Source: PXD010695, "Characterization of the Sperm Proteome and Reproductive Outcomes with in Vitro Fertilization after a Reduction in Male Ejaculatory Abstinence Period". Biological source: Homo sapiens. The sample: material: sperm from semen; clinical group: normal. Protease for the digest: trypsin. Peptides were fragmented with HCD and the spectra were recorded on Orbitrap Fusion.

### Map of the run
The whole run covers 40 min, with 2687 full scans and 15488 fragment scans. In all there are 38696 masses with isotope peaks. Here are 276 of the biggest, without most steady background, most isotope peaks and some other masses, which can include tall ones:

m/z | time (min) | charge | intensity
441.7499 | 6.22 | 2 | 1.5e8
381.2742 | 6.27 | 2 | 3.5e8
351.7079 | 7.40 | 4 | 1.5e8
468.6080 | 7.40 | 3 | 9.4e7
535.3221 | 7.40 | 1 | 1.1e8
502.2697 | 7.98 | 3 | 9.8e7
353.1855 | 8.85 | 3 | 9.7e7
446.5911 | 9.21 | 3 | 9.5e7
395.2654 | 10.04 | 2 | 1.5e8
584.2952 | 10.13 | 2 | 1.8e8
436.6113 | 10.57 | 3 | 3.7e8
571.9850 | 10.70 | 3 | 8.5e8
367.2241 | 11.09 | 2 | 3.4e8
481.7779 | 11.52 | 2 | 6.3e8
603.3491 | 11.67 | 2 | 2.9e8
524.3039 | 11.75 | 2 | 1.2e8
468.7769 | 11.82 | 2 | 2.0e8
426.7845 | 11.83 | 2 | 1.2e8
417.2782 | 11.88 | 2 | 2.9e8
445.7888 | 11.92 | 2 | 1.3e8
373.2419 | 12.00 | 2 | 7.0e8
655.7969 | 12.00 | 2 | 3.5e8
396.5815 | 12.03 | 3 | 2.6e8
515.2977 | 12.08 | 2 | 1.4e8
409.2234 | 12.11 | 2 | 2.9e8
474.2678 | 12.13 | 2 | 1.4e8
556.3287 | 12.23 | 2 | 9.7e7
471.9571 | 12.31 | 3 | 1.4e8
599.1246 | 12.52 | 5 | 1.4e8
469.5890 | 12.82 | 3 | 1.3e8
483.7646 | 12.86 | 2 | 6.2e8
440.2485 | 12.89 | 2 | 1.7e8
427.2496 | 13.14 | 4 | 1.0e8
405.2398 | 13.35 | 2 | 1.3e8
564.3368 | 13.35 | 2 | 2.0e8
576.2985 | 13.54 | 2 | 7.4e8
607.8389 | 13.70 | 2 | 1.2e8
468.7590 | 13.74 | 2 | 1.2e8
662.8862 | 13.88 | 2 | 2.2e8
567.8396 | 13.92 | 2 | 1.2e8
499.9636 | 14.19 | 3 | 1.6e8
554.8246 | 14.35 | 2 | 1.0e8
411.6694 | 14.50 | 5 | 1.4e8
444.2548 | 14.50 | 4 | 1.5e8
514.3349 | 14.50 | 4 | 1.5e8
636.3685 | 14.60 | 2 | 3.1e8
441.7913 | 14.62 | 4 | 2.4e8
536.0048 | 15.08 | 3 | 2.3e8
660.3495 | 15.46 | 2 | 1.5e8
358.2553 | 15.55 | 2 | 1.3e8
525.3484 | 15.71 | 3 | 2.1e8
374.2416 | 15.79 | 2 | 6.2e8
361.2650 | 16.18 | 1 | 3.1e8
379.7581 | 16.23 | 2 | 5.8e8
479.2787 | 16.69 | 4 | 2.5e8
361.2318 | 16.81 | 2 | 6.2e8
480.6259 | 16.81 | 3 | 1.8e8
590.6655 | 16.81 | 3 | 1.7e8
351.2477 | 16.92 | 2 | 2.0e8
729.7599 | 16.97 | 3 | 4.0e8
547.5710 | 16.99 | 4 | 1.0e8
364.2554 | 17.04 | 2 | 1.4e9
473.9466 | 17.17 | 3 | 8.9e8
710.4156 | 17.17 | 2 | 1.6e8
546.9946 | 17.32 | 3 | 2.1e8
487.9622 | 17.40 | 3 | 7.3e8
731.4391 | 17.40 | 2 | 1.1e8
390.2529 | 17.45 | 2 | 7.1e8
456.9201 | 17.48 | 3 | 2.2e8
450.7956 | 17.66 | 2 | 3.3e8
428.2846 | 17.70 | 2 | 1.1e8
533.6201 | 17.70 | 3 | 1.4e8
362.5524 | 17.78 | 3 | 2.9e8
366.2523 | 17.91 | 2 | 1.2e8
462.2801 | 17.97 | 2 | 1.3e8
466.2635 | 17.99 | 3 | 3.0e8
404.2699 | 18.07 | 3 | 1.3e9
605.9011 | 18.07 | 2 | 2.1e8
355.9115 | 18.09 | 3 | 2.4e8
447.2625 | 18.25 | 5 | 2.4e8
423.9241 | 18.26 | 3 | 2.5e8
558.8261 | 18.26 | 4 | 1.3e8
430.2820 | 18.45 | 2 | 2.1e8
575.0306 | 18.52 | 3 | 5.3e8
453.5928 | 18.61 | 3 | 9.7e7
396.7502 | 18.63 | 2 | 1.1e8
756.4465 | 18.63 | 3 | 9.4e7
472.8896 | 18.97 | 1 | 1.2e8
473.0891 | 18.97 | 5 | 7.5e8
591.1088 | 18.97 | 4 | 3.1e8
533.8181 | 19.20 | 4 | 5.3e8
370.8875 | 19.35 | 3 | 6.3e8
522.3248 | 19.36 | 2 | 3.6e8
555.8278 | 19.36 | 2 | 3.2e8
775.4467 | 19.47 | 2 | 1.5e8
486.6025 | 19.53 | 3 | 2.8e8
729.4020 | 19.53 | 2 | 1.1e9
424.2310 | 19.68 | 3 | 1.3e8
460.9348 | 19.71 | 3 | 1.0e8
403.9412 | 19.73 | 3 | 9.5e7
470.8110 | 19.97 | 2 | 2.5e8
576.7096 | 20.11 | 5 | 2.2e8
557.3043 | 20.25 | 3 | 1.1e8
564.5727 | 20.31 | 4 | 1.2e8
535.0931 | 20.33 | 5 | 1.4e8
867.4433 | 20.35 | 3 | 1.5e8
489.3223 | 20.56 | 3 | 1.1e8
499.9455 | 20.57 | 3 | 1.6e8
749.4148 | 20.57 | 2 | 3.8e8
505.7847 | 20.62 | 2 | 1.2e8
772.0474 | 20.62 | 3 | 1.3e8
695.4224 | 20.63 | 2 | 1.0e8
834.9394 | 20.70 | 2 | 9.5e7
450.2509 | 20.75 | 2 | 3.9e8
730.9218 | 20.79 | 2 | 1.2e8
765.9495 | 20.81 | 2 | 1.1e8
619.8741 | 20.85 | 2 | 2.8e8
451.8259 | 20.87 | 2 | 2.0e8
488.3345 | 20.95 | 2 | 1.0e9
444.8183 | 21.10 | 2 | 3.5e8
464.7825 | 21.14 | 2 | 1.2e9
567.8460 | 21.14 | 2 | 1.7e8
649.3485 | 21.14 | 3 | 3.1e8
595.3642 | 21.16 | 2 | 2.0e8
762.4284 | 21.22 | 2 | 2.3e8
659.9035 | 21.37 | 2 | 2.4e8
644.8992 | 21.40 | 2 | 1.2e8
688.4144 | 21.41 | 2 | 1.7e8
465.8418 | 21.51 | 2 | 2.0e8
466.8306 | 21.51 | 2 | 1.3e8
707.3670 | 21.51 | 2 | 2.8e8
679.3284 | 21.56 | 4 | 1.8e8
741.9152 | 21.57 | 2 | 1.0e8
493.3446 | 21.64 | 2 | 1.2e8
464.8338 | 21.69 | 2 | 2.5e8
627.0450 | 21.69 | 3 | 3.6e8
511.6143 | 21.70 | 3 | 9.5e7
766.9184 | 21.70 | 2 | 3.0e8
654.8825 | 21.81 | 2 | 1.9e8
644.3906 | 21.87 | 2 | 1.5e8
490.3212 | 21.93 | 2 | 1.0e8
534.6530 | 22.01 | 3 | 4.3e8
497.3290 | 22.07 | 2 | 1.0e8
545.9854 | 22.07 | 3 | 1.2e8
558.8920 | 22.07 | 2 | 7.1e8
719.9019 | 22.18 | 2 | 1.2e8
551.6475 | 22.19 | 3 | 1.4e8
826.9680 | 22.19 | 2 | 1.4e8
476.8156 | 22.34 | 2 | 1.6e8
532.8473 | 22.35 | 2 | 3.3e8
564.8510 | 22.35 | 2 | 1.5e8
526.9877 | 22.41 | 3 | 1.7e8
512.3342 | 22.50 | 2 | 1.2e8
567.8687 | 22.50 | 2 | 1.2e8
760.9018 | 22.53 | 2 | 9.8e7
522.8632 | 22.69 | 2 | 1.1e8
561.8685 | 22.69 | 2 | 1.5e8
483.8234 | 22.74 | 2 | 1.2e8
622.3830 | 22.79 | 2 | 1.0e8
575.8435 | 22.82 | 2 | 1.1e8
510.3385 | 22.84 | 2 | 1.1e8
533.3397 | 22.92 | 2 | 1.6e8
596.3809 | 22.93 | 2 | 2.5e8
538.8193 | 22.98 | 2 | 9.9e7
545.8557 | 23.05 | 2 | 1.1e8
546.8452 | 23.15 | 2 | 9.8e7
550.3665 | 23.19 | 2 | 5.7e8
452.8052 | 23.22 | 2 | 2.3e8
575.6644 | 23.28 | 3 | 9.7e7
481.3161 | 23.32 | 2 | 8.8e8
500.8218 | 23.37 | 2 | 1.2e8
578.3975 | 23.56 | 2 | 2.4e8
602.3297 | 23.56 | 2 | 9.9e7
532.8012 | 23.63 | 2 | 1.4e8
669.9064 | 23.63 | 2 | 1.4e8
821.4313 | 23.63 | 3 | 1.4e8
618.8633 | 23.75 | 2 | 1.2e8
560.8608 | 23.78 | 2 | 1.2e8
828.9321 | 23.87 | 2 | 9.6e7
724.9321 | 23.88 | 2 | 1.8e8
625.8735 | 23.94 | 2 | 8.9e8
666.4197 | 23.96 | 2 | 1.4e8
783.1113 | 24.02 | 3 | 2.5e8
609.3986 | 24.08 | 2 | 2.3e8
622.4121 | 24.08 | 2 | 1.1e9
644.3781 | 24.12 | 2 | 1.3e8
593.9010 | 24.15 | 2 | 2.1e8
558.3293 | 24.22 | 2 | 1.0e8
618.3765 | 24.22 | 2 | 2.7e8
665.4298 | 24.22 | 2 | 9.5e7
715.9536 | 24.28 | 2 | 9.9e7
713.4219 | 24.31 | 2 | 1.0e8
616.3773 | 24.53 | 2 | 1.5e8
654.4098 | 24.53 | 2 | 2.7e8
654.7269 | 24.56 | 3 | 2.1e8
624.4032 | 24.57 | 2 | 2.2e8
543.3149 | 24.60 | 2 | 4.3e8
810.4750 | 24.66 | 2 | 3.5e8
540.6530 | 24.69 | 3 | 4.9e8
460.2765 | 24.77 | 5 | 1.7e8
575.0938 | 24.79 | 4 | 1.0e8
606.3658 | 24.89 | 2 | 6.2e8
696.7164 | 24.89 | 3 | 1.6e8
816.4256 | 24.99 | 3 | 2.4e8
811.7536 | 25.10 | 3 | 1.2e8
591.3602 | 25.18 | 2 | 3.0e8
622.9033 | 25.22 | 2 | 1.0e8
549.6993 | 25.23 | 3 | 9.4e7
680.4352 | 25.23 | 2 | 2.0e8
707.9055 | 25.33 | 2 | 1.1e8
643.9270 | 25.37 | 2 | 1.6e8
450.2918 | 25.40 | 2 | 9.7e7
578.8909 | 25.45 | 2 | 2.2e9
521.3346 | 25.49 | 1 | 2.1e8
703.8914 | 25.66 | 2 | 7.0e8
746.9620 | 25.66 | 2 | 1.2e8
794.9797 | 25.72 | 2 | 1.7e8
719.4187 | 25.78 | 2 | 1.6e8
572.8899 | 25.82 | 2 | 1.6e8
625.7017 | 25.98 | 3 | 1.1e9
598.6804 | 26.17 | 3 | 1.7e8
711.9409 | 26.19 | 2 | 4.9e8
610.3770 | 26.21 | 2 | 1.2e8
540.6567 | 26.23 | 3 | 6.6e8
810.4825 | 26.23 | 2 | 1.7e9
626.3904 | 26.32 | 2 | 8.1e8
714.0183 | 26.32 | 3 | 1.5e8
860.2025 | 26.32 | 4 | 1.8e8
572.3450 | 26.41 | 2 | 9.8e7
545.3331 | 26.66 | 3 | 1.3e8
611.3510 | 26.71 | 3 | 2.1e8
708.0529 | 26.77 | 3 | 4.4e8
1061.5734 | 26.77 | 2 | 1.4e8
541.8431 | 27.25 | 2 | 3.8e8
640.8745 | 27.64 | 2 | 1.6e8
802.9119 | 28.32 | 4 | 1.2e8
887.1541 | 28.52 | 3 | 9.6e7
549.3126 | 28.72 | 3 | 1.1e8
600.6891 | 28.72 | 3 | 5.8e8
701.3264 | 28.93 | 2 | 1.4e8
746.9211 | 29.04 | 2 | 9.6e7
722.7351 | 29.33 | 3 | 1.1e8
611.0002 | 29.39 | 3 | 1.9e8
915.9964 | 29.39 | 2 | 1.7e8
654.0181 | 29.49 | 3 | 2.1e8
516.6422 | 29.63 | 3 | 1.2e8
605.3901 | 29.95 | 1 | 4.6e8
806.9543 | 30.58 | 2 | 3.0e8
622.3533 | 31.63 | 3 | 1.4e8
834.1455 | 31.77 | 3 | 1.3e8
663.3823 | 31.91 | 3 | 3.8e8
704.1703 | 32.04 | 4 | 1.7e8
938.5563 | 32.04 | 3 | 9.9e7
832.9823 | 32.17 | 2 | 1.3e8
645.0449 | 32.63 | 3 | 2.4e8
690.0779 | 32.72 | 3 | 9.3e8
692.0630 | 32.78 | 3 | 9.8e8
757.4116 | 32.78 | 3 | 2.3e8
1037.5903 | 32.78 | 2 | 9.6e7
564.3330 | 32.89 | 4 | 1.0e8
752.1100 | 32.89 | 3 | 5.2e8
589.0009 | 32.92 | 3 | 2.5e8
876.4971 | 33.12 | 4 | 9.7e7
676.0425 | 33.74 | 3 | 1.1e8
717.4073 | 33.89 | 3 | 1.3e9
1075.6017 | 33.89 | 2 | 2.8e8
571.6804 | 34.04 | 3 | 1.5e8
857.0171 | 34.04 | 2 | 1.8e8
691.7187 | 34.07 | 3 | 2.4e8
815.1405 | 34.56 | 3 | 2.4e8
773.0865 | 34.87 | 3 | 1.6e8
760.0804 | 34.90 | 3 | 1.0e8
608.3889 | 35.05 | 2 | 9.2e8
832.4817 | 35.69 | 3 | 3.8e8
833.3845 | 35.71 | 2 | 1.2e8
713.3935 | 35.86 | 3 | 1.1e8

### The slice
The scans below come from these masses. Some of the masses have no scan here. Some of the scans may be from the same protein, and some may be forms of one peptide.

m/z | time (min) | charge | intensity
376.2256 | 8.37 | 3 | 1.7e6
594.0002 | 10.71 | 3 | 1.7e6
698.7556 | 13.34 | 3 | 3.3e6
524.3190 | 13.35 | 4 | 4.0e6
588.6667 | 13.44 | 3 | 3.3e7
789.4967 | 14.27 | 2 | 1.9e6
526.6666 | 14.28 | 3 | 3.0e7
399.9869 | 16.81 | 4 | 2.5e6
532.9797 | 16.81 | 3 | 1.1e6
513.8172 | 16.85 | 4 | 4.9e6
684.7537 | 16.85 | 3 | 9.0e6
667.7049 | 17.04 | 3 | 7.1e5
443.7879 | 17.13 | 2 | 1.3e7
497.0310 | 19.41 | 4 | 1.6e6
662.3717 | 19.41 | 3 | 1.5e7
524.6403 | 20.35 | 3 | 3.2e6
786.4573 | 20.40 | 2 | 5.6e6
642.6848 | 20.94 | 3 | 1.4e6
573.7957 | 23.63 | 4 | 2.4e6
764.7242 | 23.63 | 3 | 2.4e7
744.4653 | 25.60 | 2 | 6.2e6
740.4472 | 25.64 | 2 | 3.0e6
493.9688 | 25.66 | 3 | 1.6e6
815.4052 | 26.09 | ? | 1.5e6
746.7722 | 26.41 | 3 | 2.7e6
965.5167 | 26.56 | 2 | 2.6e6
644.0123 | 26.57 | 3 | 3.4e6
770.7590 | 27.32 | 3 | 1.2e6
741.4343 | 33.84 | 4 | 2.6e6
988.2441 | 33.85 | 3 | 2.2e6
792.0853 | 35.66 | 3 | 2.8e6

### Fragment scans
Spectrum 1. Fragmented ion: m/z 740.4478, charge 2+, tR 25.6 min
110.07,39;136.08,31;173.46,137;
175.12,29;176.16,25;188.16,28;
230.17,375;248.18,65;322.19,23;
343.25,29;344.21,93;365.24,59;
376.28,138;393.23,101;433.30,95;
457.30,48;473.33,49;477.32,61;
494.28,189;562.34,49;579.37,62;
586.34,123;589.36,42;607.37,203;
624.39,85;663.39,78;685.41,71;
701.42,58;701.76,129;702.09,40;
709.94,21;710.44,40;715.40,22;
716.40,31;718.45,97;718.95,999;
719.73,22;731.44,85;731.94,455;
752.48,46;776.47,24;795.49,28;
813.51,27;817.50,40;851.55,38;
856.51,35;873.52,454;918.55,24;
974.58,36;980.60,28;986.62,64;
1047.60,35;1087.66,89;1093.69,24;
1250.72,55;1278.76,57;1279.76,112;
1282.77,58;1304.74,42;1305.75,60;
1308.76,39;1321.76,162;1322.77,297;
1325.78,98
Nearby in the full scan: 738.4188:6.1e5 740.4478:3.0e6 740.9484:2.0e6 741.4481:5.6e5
Best candidate: [+229.1629]-YTLPLTEGK[+229.1629]
Probability: 99%
Annotation: 136.08 imm. Y, 230.17 whole tag, 365.24 a1, 376.28 y1, 393.23 b1, 433.30 y2, 494.28 b2, 562.34 y3, 579.37 a3, 589.36 b3-H2O, 607.37 b3, 663.39 y4, 731.44 precursor-H2O++, 731.94 precursor-NH3++, 776.47 y5, 817.50 b5, 873.52 y6, 918.55 b6, 986.62 y7, 1047.60 b7, 1087.66 y8

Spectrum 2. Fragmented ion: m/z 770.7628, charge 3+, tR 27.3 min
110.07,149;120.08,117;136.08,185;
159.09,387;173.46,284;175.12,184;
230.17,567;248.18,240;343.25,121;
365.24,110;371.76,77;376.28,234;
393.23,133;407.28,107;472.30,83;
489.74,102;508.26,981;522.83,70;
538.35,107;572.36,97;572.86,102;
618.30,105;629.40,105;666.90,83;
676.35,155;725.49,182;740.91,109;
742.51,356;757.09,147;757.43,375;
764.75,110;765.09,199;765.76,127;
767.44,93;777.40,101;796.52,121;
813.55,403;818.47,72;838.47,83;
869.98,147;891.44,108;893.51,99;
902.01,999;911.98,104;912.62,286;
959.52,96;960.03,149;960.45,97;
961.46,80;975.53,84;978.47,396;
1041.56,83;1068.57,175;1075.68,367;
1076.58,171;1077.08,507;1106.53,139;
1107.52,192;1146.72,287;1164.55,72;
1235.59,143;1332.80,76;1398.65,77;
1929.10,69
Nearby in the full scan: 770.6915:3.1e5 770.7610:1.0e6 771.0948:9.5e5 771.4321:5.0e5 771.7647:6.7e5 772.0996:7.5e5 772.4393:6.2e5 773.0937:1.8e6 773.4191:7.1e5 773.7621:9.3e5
Best candidate: [+229.1629]-YDPATNSWAYVAPLK[+229.1629]R
Probability: 99%
Annotation: 136.08 imm. Y, 159.09 imm. W, 175.12 y1, 230.17 whole tag, 365.24 a1, 371.76 y4++, 393.23 b1, 407.28 y5++, 508.26 b2, 538.35 y7++, 666.90 y9++, 676.35 b4, 725.49 y4-NH3, 742.51 y4, 764.75 precursor-H2O+++, 765.09 precursor-NH3+++, 767.44 y11++, 777.40 b5, 796.52 y5-NH3, 813.55 y5, 891.44 b6, 902.01 y14++, 912.62 y6, 959.52 y15++, 960.03 y15++ isotope, 978.47 b7, 1075.68 y7, 1146.72 y8, 1164.55 b8, 1235.59 b9, 1332.80 y9, 1398.65 b10

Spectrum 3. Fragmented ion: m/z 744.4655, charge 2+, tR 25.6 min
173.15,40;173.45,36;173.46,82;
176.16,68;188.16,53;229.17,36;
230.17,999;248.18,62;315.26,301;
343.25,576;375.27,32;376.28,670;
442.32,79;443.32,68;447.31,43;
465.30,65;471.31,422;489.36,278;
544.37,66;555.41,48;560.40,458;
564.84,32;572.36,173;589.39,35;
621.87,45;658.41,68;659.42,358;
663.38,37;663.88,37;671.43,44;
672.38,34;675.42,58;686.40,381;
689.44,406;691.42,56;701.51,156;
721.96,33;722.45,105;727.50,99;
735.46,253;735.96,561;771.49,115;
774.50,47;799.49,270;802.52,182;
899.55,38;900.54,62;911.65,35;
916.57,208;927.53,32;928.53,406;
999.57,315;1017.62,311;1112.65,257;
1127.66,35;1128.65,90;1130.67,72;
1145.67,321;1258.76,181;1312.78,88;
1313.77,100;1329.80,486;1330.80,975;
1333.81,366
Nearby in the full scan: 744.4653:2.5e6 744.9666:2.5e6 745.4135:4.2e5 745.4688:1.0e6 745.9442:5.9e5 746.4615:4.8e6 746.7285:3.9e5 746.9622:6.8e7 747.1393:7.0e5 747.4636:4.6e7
Best candidate: [+229.1629]-LQTNIEALK[+229.1629]
Probability: 99%
Annotation: 230.17 whole tag, 315.26 a1, 343.25 b1, 376.28 y1, 443.32 a2, 471.31 b2, 489.36 y2, 544.37 a3, 560.40 y3, 572.36 b3, 658.41 a4, 671.43 y4-H2O, 686.40 b4, 689.44 y4, 735.46 precursor-H2O++, 735.96 precursor-NH3++, 771.49 a5, 799.49 b5, 802.52 y5, 899.55 y6-NH3, 900.54 a6, 916.57 y6, 928.53 b6, 999.57 b7, 1017.62 y7, 1112.65 b8, 1127.66 y8-H2O, 1128.65 y8-NH3, 1145.67 y8

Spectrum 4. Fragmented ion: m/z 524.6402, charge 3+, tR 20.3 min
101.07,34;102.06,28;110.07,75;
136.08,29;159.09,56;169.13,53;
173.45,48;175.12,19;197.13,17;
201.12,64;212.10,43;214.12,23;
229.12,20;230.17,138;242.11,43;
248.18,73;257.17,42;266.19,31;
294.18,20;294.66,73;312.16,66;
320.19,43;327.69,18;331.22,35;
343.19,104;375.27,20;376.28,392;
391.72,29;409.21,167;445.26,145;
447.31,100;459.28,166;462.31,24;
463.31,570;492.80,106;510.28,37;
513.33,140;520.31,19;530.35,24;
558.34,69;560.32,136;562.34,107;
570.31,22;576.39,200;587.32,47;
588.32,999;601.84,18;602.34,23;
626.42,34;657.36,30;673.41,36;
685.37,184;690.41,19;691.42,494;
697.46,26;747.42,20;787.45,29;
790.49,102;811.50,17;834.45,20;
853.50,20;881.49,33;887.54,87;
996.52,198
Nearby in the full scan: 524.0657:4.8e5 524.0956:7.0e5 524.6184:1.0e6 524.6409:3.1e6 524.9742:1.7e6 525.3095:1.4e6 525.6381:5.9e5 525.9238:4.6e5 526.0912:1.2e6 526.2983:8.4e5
Best candidate: [+229.1629]-TQEPPVDLSK[+229.1629]
Probability: 99%
Annotation: 101.07 imm. Q, 102.06 imm. E, 169.13 int. PV-CO, 197.13 int. PV, 201.12 int. LS, 229.12 int. DL, 230.17 whole tag, 294.18 int. PPV, 312.16 int. PVD, 331.22 b1, 376.28 y1, 409.21 int. PPVD, 459.28 b2, 463.31 y2, 492.80 y7++, 560.32 a3, 570.31 b3-H2O, 576.39 y3, 588.32 b3, 673.41 y4-H2O, 685.37 b4, 691.42 y4, 790.49 y5, 853.50 a6, 881.49 b6, 887.54 y6, 996.52 b7

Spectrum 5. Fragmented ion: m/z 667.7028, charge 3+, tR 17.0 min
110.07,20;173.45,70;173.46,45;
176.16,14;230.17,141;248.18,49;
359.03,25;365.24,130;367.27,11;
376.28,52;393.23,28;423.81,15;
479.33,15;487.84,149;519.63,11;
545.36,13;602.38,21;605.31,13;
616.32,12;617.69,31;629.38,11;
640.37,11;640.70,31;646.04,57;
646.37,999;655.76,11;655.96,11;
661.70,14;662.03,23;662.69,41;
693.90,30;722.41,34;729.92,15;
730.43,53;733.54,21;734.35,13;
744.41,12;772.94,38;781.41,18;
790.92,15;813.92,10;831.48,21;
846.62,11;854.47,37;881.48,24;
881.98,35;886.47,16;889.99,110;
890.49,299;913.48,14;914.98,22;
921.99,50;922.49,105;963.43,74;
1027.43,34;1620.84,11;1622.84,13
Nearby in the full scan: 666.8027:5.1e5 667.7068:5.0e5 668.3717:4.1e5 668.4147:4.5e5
Best candidate: [+229.1629]-YM[+15.9949]EENDQLK[+229.1629]K[+229.1629]
Probability: 99%
Annotation: 230.17 whole tag, 365.24 a1, 367.27 y2++, 376.28 y1, 393.23 b1, 423.81 y3++, 479.33 y4-NH3++, 487.84 y4++, 545.36 y5++, 602.38 y6++, 605.31 b3-CH4SO, 646.37 precursor-CH4SO+++, 661.70 precursor-H2O+++, 662.03 precursor-NH3+++, 722.41 y8-H2O++, 733.54 y2, 734.35 b4-CH4SO, 846.62 y3, 963.43 b6-CH4SO, 1027.43 b6

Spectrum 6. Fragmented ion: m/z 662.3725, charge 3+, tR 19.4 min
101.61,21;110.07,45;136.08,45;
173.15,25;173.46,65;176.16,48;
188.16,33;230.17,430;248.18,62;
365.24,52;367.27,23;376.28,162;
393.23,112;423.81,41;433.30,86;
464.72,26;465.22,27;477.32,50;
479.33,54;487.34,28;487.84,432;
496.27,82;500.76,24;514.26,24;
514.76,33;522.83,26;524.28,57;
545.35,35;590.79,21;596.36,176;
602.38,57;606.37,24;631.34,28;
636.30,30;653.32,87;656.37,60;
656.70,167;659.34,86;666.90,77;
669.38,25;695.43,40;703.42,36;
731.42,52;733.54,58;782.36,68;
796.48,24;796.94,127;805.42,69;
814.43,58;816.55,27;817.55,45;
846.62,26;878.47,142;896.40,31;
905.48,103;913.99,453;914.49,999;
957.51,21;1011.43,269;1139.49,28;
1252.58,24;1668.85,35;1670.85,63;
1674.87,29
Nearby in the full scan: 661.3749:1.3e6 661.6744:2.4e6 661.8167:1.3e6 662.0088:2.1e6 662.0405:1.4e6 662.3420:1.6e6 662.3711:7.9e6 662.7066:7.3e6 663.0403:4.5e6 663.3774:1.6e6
Relative to scan 5, the neutral mass is about 15.99 Da lighter. Recurring here: that scan's y1, y2, y2++, y3, y3++, y4++, y5++ and y6++. Moved by the same mass: that scan's b6 to 1011.43.
Best candidate: [+229.1629]-YMEENDQLK[+229.1629]K[+229.1629]
Probability: 99%
Annotation: 136.08 imm. Y, 230.17 whole tag, 365.24 a1, 367.27 y2++, 376.28 y1, 393.23 b1, 423.81 y3++, 479.33 y4-NH3++, 487.84 y4++, 524.28 b2, 545.35 y5++, 602.38 y6++, 653.32 b3, 656.37 precursor-H2O+++, 656.70 precursor-NH3+++, 666.90 y7++, 731.42 y8++, 733.54 y2, 782.36 b4, 796.94 y9++, 805.42 b9++, 846.62 y3, 896.40 b5, 1011.43 b6, 1139.49 b7, 1252.58 b8

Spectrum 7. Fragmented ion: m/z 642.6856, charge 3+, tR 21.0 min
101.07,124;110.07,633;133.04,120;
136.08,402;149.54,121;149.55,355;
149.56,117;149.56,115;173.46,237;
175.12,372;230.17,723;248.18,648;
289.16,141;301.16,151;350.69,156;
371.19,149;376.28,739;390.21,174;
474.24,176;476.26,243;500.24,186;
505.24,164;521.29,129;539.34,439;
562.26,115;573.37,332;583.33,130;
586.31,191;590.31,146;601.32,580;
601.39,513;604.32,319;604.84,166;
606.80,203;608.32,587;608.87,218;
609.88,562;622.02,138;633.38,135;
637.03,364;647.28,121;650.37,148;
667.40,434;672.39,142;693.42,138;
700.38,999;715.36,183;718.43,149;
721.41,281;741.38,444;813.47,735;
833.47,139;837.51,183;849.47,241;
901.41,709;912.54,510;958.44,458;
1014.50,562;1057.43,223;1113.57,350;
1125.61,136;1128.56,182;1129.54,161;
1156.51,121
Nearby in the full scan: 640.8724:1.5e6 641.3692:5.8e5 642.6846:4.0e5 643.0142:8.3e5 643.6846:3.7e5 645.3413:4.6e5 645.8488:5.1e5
Best candidate: [+229.1629]-QENVLVIC[+57.0215]HQAVMR
Probability: 90%
Annotation: 101.07 imm. Q, 110.07 imm. H, 133.04 imm. C(cam), 175.12 y1, 230.17 whole tag, 371.19 y6++, 476.26 y4, 601.32 b3, 604.32 y5, 672.39 a4, 700.38 b4, 741.38 y6, 813.47 b5, 901.41 y7, 912.54 b6, 1014.50 y8, 1113.57 y9
Probable co-eluting peptide: [+229.1629]-GSFSIQYTYHVDANDHDQSR/4 at m/z 643.05, with 390.21 y3, 505.24 y4, 521.29 b3, 608.32 b4, 721.41 b5, 849.47 b6, 1057.43 y9

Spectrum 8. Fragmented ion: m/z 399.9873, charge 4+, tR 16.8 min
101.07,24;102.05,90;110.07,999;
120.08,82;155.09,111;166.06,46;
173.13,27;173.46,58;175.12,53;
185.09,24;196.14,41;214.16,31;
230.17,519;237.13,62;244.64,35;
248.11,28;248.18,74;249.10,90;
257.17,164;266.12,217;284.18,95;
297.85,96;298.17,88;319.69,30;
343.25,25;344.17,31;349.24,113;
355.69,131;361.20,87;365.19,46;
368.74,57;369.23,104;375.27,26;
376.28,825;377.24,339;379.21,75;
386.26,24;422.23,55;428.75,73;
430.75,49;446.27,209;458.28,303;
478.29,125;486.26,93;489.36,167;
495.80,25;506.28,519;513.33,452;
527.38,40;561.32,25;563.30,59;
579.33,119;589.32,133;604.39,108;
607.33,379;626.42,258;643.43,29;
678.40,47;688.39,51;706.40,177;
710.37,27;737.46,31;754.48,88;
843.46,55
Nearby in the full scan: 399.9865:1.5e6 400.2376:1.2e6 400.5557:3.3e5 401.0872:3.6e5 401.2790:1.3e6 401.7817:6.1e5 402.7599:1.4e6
Best candidate: [+229.1629]-FETVHQIHK[+229.1629]
Probability: 99%
Annotation: 101.07 imm. Q, 102.05 imm. E, 110.07 imm. H, 120.08 imm. F, 230.17 whole tag, 237.13 int. VH, 257.17 y2++, 266.12 int. HQ, 297.85 y5+++, 349.24 a1, 365.19 int. VHQ, 369.23 y4-NH3++, 376.28 y1, 377.24 b1, 379.21 int. HQI, 422.23 b5++, 446.27 y5++, 478.29 a2, 486.26 b6++, 495.80 y6++, 506.28 b2, 513.33 y2, 579.33 a3, 589.32 b3-H2O, 607.33 b3, 626.42 y3, 678.40 a4, 688.39 b4-H2O, 706.40 b4, 754.48 y4, 843.46 b5

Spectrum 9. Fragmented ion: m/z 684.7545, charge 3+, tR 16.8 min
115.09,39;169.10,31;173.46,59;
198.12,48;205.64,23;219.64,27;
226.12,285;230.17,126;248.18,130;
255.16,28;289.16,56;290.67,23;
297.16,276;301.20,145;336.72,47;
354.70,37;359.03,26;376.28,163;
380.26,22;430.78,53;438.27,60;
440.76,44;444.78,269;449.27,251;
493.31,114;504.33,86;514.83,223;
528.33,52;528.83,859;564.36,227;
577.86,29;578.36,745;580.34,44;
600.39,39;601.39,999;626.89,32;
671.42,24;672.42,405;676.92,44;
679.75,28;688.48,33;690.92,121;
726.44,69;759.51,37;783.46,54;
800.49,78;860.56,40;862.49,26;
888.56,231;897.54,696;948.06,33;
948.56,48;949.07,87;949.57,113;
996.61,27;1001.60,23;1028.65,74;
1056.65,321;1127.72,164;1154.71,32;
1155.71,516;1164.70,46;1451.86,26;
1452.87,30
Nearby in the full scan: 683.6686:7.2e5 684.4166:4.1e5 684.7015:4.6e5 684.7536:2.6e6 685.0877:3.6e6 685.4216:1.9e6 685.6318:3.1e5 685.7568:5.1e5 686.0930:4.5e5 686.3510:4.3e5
Best candidate: [+229.1629]-TK[+229.1629]AEPAVPQAPQK[+229.1629]
Probability: 99%
Annotation: 169.10 int. PA, 198.12 int. PQ-CO, 226.12 int. PQ, 230.17 whole tag, 297.16 int. PQA, 301.20 y3++, 336.72 y4++, 376.28 y1, 380.26 b3++, 440.76 y6-NH3++, 444.78 b4++, 449.27 y6++, 493.31 b5++, 504.33 y2, 528.83 b6++, 578.36 b7++, 601.39 y3, 626.89 b8++, 672.42 y4, 688.48 b2, 690.92 b9++, 726.44 b10++, 759.51 b3, 783.46 y5-NH3, 800.49 y5, 860.56 a4, 888.56 b4, 897.54 y6, 996.61 y7, 1028.65 a6, 1056.65 b6, 1127.72 a7, 1155.71 b7, 1164.70 y9, 1451.86 b10, 1452.87 b10 isotope

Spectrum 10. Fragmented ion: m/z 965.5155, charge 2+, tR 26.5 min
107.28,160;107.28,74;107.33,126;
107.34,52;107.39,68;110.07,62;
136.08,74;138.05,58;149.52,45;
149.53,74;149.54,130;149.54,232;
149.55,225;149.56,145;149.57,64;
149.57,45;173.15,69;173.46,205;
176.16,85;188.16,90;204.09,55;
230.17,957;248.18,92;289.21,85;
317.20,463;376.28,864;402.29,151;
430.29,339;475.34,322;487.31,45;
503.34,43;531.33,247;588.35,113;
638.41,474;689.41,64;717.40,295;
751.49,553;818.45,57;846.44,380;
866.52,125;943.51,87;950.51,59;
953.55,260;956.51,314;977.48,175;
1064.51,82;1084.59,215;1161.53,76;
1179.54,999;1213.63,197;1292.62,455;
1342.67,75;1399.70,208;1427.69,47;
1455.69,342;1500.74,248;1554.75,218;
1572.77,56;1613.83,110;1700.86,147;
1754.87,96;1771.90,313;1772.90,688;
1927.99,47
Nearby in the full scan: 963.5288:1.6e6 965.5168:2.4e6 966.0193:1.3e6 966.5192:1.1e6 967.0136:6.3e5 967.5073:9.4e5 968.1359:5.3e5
Best candidate: [+229.1629]-SITGEEMSDIYVK[+229.1629]
Probability: 99%
Annotation: 136.08 imm. Y, 230.17 whole tag, 289.21 a1, 317.20 b1, 376.28 y1, 402.29 a2, 430.29 b2, 475.34 y2, 503.34 a3, 531.33 b3, 588.35 b4, 638.41 y3, 689.41 a5, 717.40 b5, 751.49 y4, 818.45 a6, 846.44 b6, 866.52 y5, 953.55 y6, 956.51 precursor-H2O++, 977.48 b7, 1064.51 b8, 1084.59 y7, 1161.53 b9-H2O, 1179.54 b9, 1213.63 y8, 1292.62 b10, 1342.67 y9, 1399.70 y10, 1427.69 a11, 1455.69 b11, 1500.74 y11, 1554.75 b12, 1613.83 y12

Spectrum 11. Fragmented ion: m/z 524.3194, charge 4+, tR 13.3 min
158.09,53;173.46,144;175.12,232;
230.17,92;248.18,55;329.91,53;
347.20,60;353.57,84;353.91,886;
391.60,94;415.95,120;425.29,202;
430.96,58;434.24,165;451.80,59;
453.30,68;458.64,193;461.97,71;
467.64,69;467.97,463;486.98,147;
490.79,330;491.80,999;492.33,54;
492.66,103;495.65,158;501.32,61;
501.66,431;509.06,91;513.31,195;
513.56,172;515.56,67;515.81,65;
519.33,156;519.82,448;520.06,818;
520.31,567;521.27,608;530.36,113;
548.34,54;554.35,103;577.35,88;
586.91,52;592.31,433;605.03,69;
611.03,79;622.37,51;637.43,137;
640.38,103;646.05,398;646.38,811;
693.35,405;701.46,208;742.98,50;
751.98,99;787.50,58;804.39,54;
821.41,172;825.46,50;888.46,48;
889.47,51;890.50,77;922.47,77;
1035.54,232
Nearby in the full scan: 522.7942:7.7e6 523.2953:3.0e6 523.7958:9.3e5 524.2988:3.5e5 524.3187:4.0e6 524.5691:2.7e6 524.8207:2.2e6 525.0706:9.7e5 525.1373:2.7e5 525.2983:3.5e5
Best candidate: [+229.1629]-K[+229.1629]K[+229.1629]DLTQTASSTAR
Probability: 99%
Annotation: 158.09 y1-NH3, 175.12 y1, 230.17 whole tag, 347.20 y3, 353.91 b3+++, 391.60 b4+++, 425.29 b5+++, 434.24 y4, 467.97 b6+++, 501.66 b7+++, 519.82 precursor-H2O++++, 520.06 precursor-NH3++++, 520.31 precursor-NH3++++ isotope, 521.27 y5, 530.36 b3++, 554.35 b9+++, 586.91 b4++, 592.31 y6, 637.43 b5++, 693.35 y7, 701.46 b6++, 742.98 b7-H2O++, 751.98 b7++, 787.50 b8++, 804.39 y8-NH3, 821.41 y8, 922.47 y9, 1035.54 y10

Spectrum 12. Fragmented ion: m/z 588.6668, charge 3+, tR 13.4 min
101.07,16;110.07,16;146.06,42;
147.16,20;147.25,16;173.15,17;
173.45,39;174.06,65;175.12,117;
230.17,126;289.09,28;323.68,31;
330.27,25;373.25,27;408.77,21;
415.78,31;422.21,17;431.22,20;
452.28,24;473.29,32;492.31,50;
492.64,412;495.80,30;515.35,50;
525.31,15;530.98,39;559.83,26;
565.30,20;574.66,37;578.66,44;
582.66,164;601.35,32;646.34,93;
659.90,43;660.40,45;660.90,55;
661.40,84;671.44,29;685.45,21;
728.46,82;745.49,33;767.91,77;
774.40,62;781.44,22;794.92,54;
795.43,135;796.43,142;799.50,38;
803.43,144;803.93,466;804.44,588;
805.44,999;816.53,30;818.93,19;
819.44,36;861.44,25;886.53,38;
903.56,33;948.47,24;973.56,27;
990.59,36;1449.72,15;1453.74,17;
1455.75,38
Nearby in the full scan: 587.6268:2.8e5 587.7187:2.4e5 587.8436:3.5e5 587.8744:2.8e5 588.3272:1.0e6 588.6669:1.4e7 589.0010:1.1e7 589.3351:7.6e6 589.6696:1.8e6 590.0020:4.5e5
Best candidate: [+42.0106]-MDK[+229.1629]QSSAGGVK[+229.1629]R
Probability: 99%
Annotation: 101.07 imm. Q, 146.06 a1, 174.06 b1, 175.12 y1, 230.17 whole tag, 289.09 b2, 323.68 b3++, 373.25 y5++, 408.77 y6++, 422.21 b5-H2O++, 431.22 b5++, 452.28 y7++, 492.64 y10+++, 495.80 y8++, 515.35 y2-NH3, 530.98 y11+++, 559.83 y9++, 582.66 precursor-H2O+++, 601.35 int. DK[+229.1629]Q, 646.34 b3, 671.44 y4-NH3, 728.46 y5-NH3, 745.49 y5, 774.40 b4, 795.43 b11++, 799.50 y6-NH3, 816.53 y6, 861.44 b5, 886.53 y7-NH3, 903.56 y7, 948.47 b6, 973.56 y8-NH3, 990.59 y8

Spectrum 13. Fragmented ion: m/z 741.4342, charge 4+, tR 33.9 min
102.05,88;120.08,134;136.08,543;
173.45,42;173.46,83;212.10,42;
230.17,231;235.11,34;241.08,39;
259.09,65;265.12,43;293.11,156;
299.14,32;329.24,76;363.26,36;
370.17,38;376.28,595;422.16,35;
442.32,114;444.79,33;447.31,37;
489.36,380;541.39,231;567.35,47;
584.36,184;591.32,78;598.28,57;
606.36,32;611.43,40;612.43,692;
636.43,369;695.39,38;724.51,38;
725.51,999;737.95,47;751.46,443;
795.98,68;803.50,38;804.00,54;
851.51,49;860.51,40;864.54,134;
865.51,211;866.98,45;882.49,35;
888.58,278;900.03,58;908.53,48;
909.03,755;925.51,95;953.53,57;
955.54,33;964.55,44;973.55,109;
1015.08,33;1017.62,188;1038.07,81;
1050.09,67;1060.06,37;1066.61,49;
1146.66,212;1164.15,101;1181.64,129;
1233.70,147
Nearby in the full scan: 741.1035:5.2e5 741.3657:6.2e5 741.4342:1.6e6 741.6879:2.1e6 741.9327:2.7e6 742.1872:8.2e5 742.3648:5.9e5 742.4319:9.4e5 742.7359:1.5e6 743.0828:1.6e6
Best candidate: [+229.1629]-VLVALYEEPEK[+229.1629]PNSALDFLK[+229.1629]
Probability: 99%
Annotation: 102.05 imm. E, 120.08 imm. F, 136.08 imm. Y, 212.10 int. PN, 230.17 whole tag, 241.08 int. EE-H2O, 259.09 int. EE, 265.12 int. YE-CO, 293.11 int. YE, 299.14 int. PNS, 329.24 b1, 370.17 int. PNSA, 376.28 y1, 422.16 int. YEE, 442.32 b2, 489.36 y2, 541.39 b3, 584.36 int. PEK[+229.1629], 598.28 int. PNSALD, 606.36 y12+++, 612.43 b4, 636.43 y3, 725.51 b5, 751.46 y4, 795.98 y10++, 860.51 y11++, 864.54 y5, 865.51 b11++, 882.49 int. PEK[+229.1629]PNS, 888.58 b6, 900.03 y12-H2O++, 909.03 y12++, 964.55 y13-H2O++, 973.55 y13++, 1017.62 b7, 1038.07 y14++, 1050.09 b15++, 1146.66 b8, 1164.15 b17++, 1233.70 y9

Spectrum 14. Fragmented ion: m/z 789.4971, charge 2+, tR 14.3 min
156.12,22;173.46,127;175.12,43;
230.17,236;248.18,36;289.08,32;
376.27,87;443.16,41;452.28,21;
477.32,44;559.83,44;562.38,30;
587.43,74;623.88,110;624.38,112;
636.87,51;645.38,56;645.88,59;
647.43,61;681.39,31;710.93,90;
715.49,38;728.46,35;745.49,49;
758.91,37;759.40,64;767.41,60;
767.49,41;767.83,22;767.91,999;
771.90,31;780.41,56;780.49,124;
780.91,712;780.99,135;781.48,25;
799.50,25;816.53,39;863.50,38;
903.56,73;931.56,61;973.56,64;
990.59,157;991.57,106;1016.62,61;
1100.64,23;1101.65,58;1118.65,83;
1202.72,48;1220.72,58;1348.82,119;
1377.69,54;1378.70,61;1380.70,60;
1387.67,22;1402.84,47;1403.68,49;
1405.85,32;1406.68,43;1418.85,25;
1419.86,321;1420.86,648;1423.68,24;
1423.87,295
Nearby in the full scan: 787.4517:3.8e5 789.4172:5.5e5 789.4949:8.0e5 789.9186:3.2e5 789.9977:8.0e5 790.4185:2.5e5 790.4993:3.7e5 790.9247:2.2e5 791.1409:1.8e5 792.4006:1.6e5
Best candidate: [+229.1629]-K[+229.1629]QSEGLTK[+229.1629]
Probability: 90%
Annotation: 230.17 whole tag, 376.27 y1, 477.32 y2, 587.43 b1, 647.43 y4, 715.49 b2, 780.49 precursor-H2O++, 780.99 precursor-NH3++, 863.50 y6, 903.56 a4, 931.56 b4, 991.57 y7, 1202.72 b7

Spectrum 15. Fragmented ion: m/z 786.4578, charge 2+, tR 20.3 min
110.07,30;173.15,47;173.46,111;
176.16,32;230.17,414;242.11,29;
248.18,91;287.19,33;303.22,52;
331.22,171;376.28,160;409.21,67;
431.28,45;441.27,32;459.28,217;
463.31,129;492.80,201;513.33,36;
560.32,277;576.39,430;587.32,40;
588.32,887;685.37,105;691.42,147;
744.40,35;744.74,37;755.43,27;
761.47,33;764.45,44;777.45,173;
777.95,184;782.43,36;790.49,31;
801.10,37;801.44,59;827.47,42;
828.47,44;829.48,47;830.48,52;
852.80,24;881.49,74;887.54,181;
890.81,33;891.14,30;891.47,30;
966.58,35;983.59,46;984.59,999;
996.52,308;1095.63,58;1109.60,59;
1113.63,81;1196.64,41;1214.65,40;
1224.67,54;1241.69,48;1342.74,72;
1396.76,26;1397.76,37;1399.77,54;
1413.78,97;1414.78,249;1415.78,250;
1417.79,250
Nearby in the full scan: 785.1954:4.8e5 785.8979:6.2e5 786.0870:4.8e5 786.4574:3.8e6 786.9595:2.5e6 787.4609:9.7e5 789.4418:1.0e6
Same neutral mass as scan 4, in a different charge state and at about the same time. Recurring here: that scan's b7, y1, y2, y3, y4, y5, y6 and y7++.
Best candidate: [+229.1629]-TQEPPVDLSK[+229.1629]
Probability: 99%
Annotation: 230.17 whole tag, 303.22 a1, 331.22 b1, 376.28 y1, 409.21 int. PPVD, 431.28 a2, 441.27 b2-H2O, 459.28 b2, 463.31 y2, 492.80 y7++, 560.32 a3, 576.39 y3, 588.32 b3, 685.37 b4, 691.42 y4, 777.45 precursor-H2O++, 777.95 precursor-H2O++ isotope, 782.43 b5, 790.49 y5, 881.49 b6, 887.54 y6, 966.58 y7-H2O, 984.59 y7, 996.52 b7, 1095.63 y8-H2O, 1109.60 b8, 1113.63 y8, 1196.64 b9, 1224.67 y9-NH3, 1241.69 y9

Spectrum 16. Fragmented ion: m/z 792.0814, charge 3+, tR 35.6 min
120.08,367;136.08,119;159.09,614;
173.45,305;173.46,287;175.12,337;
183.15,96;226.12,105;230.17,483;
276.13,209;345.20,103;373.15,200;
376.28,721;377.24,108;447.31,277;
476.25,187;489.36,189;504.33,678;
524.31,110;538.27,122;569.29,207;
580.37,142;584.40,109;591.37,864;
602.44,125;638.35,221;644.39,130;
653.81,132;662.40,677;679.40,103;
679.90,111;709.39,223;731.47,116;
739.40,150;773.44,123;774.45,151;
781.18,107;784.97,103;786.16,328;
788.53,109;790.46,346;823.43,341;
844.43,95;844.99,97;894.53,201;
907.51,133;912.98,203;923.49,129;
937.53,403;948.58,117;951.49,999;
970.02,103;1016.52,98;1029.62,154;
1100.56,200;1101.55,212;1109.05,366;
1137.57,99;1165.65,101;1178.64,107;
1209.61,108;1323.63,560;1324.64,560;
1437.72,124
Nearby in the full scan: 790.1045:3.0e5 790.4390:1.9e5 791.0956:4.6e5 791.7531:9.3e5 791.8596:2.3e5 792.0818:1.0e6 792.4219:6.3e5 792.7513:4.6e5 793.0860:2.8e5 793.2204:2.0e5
Best candidate: [+229.1629]-FFNANQWADIFQASGAK[+229.1629] isolated at M+1
Probability: 90%
Annotation: 120.08 imm. F, 159.09 imm. W, 230.17 whole tag, 276.13 int. FQ, 373.15 int. WAD, 376.28 y1, 377.24 b1, 447.31 y2, 504.33 y3, 524.31 b2, 591.37 y4, 638.35 b3, 644.39 y5-H2O, 662.40 y5, 709.39 b4, 773.44 y6-NH3, 774.45 y6-NH3 isotope, 790.46 y6, 823.43 b5, 923.49 a6, 937.53 y7, 951.49 b6, 1137.57 b7, 1165.65 y9, 1323.63 b9, 1324.64 b9 isotope

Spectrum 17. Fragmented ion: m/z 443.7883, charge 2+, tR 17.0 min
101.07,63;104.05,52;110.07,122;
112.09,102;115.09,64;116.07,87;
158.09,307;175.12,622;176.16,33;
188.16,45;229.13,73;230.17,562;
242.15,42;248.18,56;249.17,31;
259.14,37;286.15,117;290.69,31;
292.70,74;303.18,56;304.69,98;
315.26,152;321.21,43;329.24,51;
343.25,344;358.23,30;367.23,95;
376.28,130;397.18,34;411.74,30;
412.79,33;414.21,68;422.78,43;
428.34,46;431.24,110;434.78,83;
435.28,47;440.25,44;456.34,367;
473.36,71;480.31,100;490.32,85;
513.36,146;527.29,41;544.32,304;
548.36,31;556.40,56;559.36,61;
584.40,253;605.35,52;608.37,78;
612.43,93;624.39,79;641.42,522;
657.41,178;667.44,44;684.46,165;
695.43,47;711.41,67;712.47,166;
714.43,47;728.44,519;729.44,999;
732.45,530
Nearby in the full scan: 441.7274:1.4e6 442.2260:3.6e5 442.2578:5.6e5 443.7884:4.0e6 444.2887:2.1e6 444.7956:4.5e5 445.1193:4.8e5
Best candidate: [+229.1629]-ILGAGAR
Probability: 99%
Annotation: 112.09 imm. R-NH3, 158.09 y1-NH3, 175.12 y1, 229.13 y2-NH3, 230.17 whole tag, 242.15 int. LGA, 286.15 y3-NH3, 303.18 y3, 315.26 a1, 343.25 b1, 414.21 y5-NH3, 428.34 a2, 431.24 y5, 434.78 precursor-H2O++, 435.28 precursor-NH3++, 456.34 b2, 513.36 b3, 527.29 y6-NH3, 544.32 y6, 556.40 a4, 584.40 b4, 641.42 b5

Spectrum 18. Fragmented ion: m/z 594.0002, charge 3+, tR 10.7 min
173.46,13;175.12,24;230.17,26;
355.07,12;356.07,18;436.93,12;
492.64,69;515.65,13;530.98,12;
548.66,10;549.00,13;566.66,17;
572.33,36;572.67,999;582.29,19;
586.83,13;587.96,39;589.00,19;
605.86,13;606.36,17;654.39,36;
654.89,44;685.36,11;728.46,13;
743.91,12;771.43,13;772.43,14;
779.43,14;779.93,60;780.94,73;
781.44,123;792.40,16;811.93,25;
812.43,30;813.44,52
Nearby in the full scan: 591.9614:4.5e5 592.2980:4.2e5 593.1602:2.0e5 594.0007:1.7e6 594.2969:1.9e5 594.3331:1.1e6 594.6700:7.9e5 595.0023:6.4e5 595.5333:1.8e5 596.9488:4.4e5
Compared with scan 12, this peptide measures about 16.00 Da heavier. Shared peaks include scan 12's y1, y10+++ and y11+++.
Best candidate: [+42.0106]-M[+15.9949]DK[+229.1629]QSSAGGVK[+229.1629]R
Probability: 60%
Other candidates: none of these - 40%
Annotation: 175.12 y1, 230.17 whole tag, 492.64 y10+++, 530.98 y11+++, 572.67 precursor-CH4SO+++, 728.46 y5-NH3

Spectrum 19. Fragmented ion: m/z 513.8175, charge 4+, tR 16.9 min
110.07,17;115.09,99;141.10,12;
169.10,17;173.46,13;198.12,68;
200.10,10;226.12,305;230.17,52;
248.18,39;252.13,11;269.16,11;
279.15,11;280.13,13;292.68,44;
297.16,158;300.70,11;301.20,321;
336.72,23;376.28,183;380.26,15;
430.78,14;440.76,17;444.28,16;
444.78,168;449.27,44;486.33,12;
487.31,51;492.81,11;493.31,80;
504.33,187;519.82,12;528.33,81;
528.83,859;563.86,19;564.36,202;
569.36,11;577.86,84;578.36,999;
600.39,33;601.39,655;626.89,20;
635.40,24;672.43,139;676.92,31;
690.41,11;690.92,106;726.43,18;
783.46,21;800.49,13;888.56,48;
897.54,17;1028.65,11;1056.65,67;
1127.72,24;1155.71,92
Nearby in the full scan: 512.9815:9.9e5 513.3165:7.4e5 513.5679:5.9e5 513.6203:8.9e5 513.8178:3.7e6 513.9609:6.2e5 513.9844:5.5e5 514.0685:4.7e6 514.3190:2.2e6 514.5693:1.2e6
The same neutral mass as scan 9, at another charge and at about the same time. The peaks in common include that scan's y2, y3, y3++, y4, y4++, y5, y6 and y6++.
Best candidate: [+229.1629]-TK[+229.1629]AEPAVPQAPQK[+229.1629]
Probability: 99%
Annotation: 141.10 int. PA-CO, 169.10 int. PA, 198.12 int. PQ-CO, 200.10 int. QA, 226.12 int. PQ, 230.17 whole tag, 292.68 y3-NH3++, 297.16 int. PQA, 301.20 y3++, 336.72 y4++, 376.28 y1, 380.26 b3++, 440.76 y6-NH3++, 444.78 b4++, 449.27 y6++, 486.33 y2-H2O, 487.31 y2-NH3, 493.31 b5++, 504.33 y2, 519.82 b6-H2O++, 528.83 b6++, 569.36 b7-H2O++, 578.36 b7++, 601.39 y3, 626.89 b8++, 672.43 y4, 690.92 b9++, 726.43 b10++, 783.46 y5-NH3, 800.49 y5, 888.56 b4, 897.54 y6, 1028.65 a6, 1056.65 b6, 1127.72 a7, 1155.71 b7

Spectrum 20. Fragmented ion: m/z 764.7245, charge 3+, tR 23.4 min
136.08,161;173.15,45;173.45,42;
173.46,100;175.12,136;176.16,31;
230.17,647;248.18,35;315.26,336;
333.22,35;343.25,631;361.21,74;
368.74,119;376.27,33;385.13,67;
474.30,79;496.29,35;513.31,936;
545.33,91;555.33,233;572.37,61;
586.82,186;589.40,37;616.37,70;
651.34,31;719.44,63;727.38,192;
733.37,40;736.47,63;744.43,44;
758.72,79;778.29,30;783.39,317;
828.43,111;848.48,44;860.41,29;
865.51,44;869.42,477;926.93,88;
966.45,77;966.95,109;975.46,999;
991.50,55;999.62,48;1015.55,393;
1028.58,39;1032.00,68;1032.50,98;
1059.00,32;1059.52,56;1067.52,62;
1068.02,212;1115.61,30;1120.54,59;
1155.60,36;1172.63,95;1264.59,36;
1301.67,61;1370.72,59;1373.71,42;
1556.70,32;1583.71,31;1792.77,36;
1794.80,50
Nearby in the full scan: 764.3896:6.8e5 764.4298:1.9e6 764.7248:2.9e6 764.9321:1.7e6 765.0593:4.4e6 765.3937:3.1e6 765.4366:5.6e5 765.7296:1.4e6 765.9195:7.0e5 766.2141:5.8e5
Best candidate: [+229.1629]-LPN[+0.9840]GDTYEGSYEFGK[+229.1629]R
Probability: 99%
Annotation: 136.08 imm. Y, 175.12 y1, 230.17 whole tag, 315.26 a1, 343.25 b1, 368.74 y4++, 385.13 int. PN[+0.9840]GD, 555.33 b3, 572.37 y3-NH3, 586.82 y8++, 589.40 y3, 651.34 y9++, 719.44 y4-NH3, 727.38 b5, 736.47 y4, 758.72 precursor-H2O+++, 783.39 y11++, 828.43 b6, 848.48 y5-NH3, 860.41 y13-H2O++, 865.51 y5, 869.42 y13++, 926.93 y14++, 966.45 y15-H2O++, 966.95 y15-NH3++, 975.46 y15++, 991.50 b7, 1028.58 y6, 1059.52 b15++, 1115.61 y7, 1120.54 b8, 1155.60 y8-NH3, 1172.63 y8, 1264.59 b10, 1301.67 y9, 1556.70 b12

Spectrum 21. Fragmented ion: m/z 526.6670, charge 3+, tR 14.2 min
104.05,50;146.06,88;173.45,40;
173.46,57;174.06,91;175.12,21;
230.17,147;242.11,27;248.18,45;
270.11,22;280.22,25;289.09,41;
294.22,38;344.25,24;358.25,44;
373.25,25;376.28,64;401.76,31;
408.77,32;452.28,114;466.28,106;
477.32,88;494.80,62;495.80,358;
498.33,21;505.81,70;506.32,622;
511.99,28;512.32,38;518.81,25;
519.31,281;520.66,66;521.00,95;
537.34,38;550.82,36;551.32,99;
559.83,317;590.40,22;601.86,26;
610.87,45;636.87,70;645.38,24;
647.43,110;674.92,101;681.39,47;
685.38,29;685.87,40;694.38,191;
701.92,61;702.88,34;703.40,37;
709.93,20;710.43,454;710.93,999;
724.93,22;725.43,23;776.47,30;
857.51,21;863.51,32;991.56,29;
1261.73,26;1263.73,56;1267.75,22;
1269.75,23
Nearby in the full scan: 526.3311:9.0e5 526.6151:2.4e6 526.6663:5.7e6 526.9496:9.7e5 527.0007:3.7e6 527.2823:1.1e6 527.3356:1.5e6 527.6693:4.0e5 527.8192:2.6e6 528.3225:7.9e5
The same neutral mass as scan 14, in a different charge state and at about the same time. The peaks in common include that scan's y1, y2, y4, y6 and y7.
Best candidate: [+229.1629]-K[+229.1629]QSEGLTK[+229.1629]
Probability: 90%
Annotation: 230.17 whole tag, 294.22 b1++, 358.25 b2++, 376.28 y1, 401.76 b3++, 466.28 b4++, 477.32 y2, 494.80 b5++, 520.66 precursor-H2O+++, 521.00 precursor-NH3+++, 590.40 y3, 601.86 b7++, 647.43 y4, 776.47 y5, 863.51 y6, 991.56 y7

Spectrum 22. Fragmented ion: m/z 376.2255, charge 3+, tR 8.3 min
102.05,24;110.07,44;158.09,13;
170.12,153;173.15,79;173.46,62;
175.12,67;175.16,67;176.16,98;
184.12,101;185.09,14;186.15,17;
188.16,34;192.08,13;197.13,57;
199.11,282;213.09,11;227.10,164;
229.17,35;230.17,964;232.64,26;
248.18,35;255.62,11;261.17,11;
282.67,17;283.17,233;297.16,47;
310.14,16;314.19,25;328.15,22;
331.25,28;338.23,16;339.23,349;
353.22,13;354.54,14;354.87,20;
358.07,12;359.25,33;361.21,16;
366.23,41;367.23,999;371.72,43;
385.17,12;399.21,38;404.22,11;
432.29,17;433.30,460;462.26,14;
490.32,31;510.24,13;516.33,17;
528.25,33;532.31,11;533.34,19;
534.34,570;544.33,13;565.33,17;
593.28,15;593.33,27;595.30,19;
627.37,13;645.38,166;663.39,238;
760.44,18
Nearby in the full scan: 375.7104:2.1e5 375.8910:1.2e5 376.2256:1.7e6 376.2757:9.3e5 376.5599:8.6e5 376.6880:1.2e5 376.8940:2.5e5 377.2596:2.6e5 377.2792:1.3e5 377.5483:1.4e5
Best candidate: unassigned

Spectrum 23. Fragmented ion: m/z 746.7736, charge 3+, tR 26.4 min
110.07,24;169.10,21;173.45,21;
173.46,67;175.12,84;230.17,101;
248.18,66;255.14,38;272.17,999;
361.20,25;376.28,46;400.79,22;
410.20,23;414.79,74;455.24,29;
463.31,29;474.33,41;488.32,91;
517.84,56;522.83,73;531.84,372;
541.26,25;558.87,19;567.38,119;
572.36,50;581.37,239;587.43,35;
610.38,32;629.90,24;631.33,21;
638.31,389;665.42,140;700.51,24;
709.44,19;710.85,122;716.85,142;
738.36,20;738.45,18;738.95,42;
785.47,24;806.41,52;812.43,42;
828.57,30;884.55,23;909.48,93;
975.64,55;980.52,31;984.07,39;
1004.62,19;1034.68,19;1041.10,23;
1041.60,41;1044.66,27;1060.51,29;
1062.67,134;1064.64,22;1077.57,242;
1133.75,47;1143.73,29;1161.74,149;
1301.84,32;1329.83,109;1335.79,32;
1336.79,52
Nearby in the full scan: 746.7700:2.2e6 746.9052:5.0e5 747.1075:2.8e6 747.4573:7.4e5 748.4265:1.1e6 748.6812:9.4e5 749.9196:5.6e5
Best candidate: [+229.1629]-K[+229.1629]IQFSVPAPPSQLDPR
Probability: 99%
Annotation: 169.10 int. PA, 175.12 y1, 230.17 whole tag, 255.14 y2-NH3, 272.17 y2, 410.20 int. PPSQ, 414.79 b3++, 455.24 y8++, 488.32 b4++, 522.83 b5-H2O++, 531.84 b5++, 541.26 int. PSQLD, 572.36 b6-H2O++, 581.37 b6++, 587.43 b1, 629.90 b7++, 638.31 int. PPSQLD, 665.42 b8++, 700.51 b2, 812.43 y7, 828.57 b3, 909.48 y8, 975.64 b4, 980.52 y9, 984.07 b14++, 1034.68 a5, 1044.66 b5-H2O, 1062.67 b5, 1077.57 y10, 1133.75 a6, 1143.73 b6-H2O, 1161.74 b6, 1301.84 a8, 1329.83 b8
Probable co-eluting peptide: [+229.1629]-TVQNLVFSK[+229.1629]/2 at m/z 747.46, with 376.28 y1, 463.31 y2, 610.38 y3, 709.44 y4, 785.47 b5, 884.55 b6

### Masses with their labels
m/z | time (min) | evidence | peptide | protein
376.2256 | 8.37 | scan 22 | unlabelled | -
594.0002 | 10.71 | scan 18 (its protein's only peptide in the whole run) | [+42.0106]-M[+15.9949]DK[+229.1629]QSSAGGVK[+229.1629]R (uncertain) | SPANXC (or a close relative), if the peptide is right (rests on one peptide)
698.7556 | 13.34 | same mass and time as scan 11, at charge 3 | [+229.1629]-K[+229.1629]K[+229.1629]DLTQTASSTAR | MYOF
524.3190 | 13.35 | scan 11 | [+229.1629]-K[+229.1629]K[+229.1629]DLTQTASSTAR | MYOF
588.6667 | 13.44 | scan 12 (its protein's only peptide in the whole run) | [+42.0106]-MDK[+229.1629]QSSAGGVK[+229.1629]R | SPANXC (or a close relative) (rests on one peptide)
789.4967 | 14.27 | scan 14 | [+229.1629]-K[+229.1629]QSEGLTK[+229.1629] | BCAP31
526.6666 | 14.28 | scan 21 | [+229.1629]-K[+229.1629]QSEGLTK[+229.1629] | BCAP31
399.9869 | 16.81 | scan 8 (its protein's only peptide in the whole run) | [+229.1629]-FETVHQIHK[+229.1629] | MPP1 (rests on one peptide)
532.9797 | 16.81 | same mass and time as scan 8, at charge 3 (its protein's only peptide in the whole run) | [+229.1629]-FETVHQIHK[+229.1629] | MPP1 (rests on one peptide)
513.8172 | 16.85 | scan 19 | [+229.1629]-TK[+229.1629]AEPAVPQAPQK[+229.1629] | MYL6B
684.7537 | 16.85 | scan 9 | [+229.1629]-TK[+229.1629]AEPAVPQAPQK[+229.1629] | MYL6B
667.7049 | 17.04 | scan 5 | [+229.1629]-YM[+15.9949]EENDQLK[+229.1629]K[+229.1629] | BCAP31
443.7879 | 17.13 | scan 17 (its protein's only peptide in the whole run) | [+229.1629]-ILGAGAR | MRPS2 (rests on one peptide)
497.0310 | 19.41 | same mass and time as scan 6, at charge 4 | [+229.1629]-YMEENDQLK[+229.1629]K[+229.1629] | BCAP31
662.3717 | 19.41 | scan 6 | [+229.1629]-YMEENDQLK[+229.1629]K[+229.1629] | BCAP31
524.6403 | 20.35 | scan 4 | [+229.1629]-TQEPPVDLSK[+229.1629] | MYL6B
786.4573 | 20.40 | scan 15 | [+229.1629]-TQEPPVDLSK[+229.1629] | MYL6B
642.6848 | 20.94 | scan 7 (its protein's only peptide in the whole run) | [+229.1629]-QENVLVIC[+57.0215]HQAVMR | PFKFB4 (or a close relative) (rests on one peptide)
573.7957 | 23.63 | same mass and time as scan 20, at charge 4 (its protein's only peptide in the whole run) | [+229.1629]-LPN[+0.9840]GDTYEGSYEFGK[+229.1629]R | RSPH1 (rests on one peptide)
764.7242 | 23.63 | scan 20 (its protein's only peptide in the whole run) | [+229.1629]-LPN[+0.9840]GDTYEGSYEFGK[+229.1629]R | RSPH1 (rests on one peptide)
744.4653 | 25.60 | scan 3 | [+229.1629]-LQTNIEALK[+229.1629] | MYOF
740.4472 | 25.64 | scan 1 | [+229.1629]-YTLPLTEGK[+229.1629] | MYOF
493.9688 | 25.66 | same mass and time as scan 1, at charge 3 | [+229.1629]-YTLPLTEGK[+229.1629] | MYOF
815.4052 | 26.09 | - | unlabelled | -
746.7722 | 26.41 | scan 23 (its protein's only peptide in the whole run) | [+229.1629]-K[+229.1629]IQFSVPAPPSQLDPR | PPP1R1B (rests on one peptide)
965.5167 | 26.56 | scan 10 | [+229.1629]-SITGEEMSDIYVK[+229.1629] | MYOF
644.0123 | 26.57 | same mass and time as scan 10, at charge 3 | [+229.1629]-SITGEEMSDIYVK[+229.1629] | MYOF
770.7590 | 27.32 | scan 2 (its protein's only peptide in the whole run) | [+229.1629]-YDPATNSWAYVAPLK[+229.1629]R | KLHL22 (rests on one peptide)
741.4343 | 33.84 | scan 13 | [+229.1629]-VLVALYEEPEK[+229.1629]PNSALDFLK[+229.1629] | MYCBP
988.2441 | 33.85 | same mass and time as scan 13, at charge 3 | [+229.1629]-VLVALYEEPEK[+229.1629]PNSALDFLK[+229.1629] | MYCBP
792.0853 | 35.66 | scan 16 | [+229.1629]-FFNANQWADIFQASGAK[+229.1629] isolated at M+1 | -

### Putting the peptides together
- Scans 1, 3, 10 and 11: 4 peptides of Myoferlin (MYOF, Q9NZM1). These scans cover residues 667-675, 704-712, 1028-1040 and 1806-1818 of its 2061 residues.
- Scans 4, 9, 15 and 19: 2 peptides of Myosin light chain 6B (MYL6B, P14649). These scans cover residues 34-56 of its 208 residues.
- Scans 5, 6, 14 and 21: 2 peptides of B-cell receptor-associated protein 31 (BCAP31, P51572). These scans cover residues 150-159 and 214-221 of its 246 residues.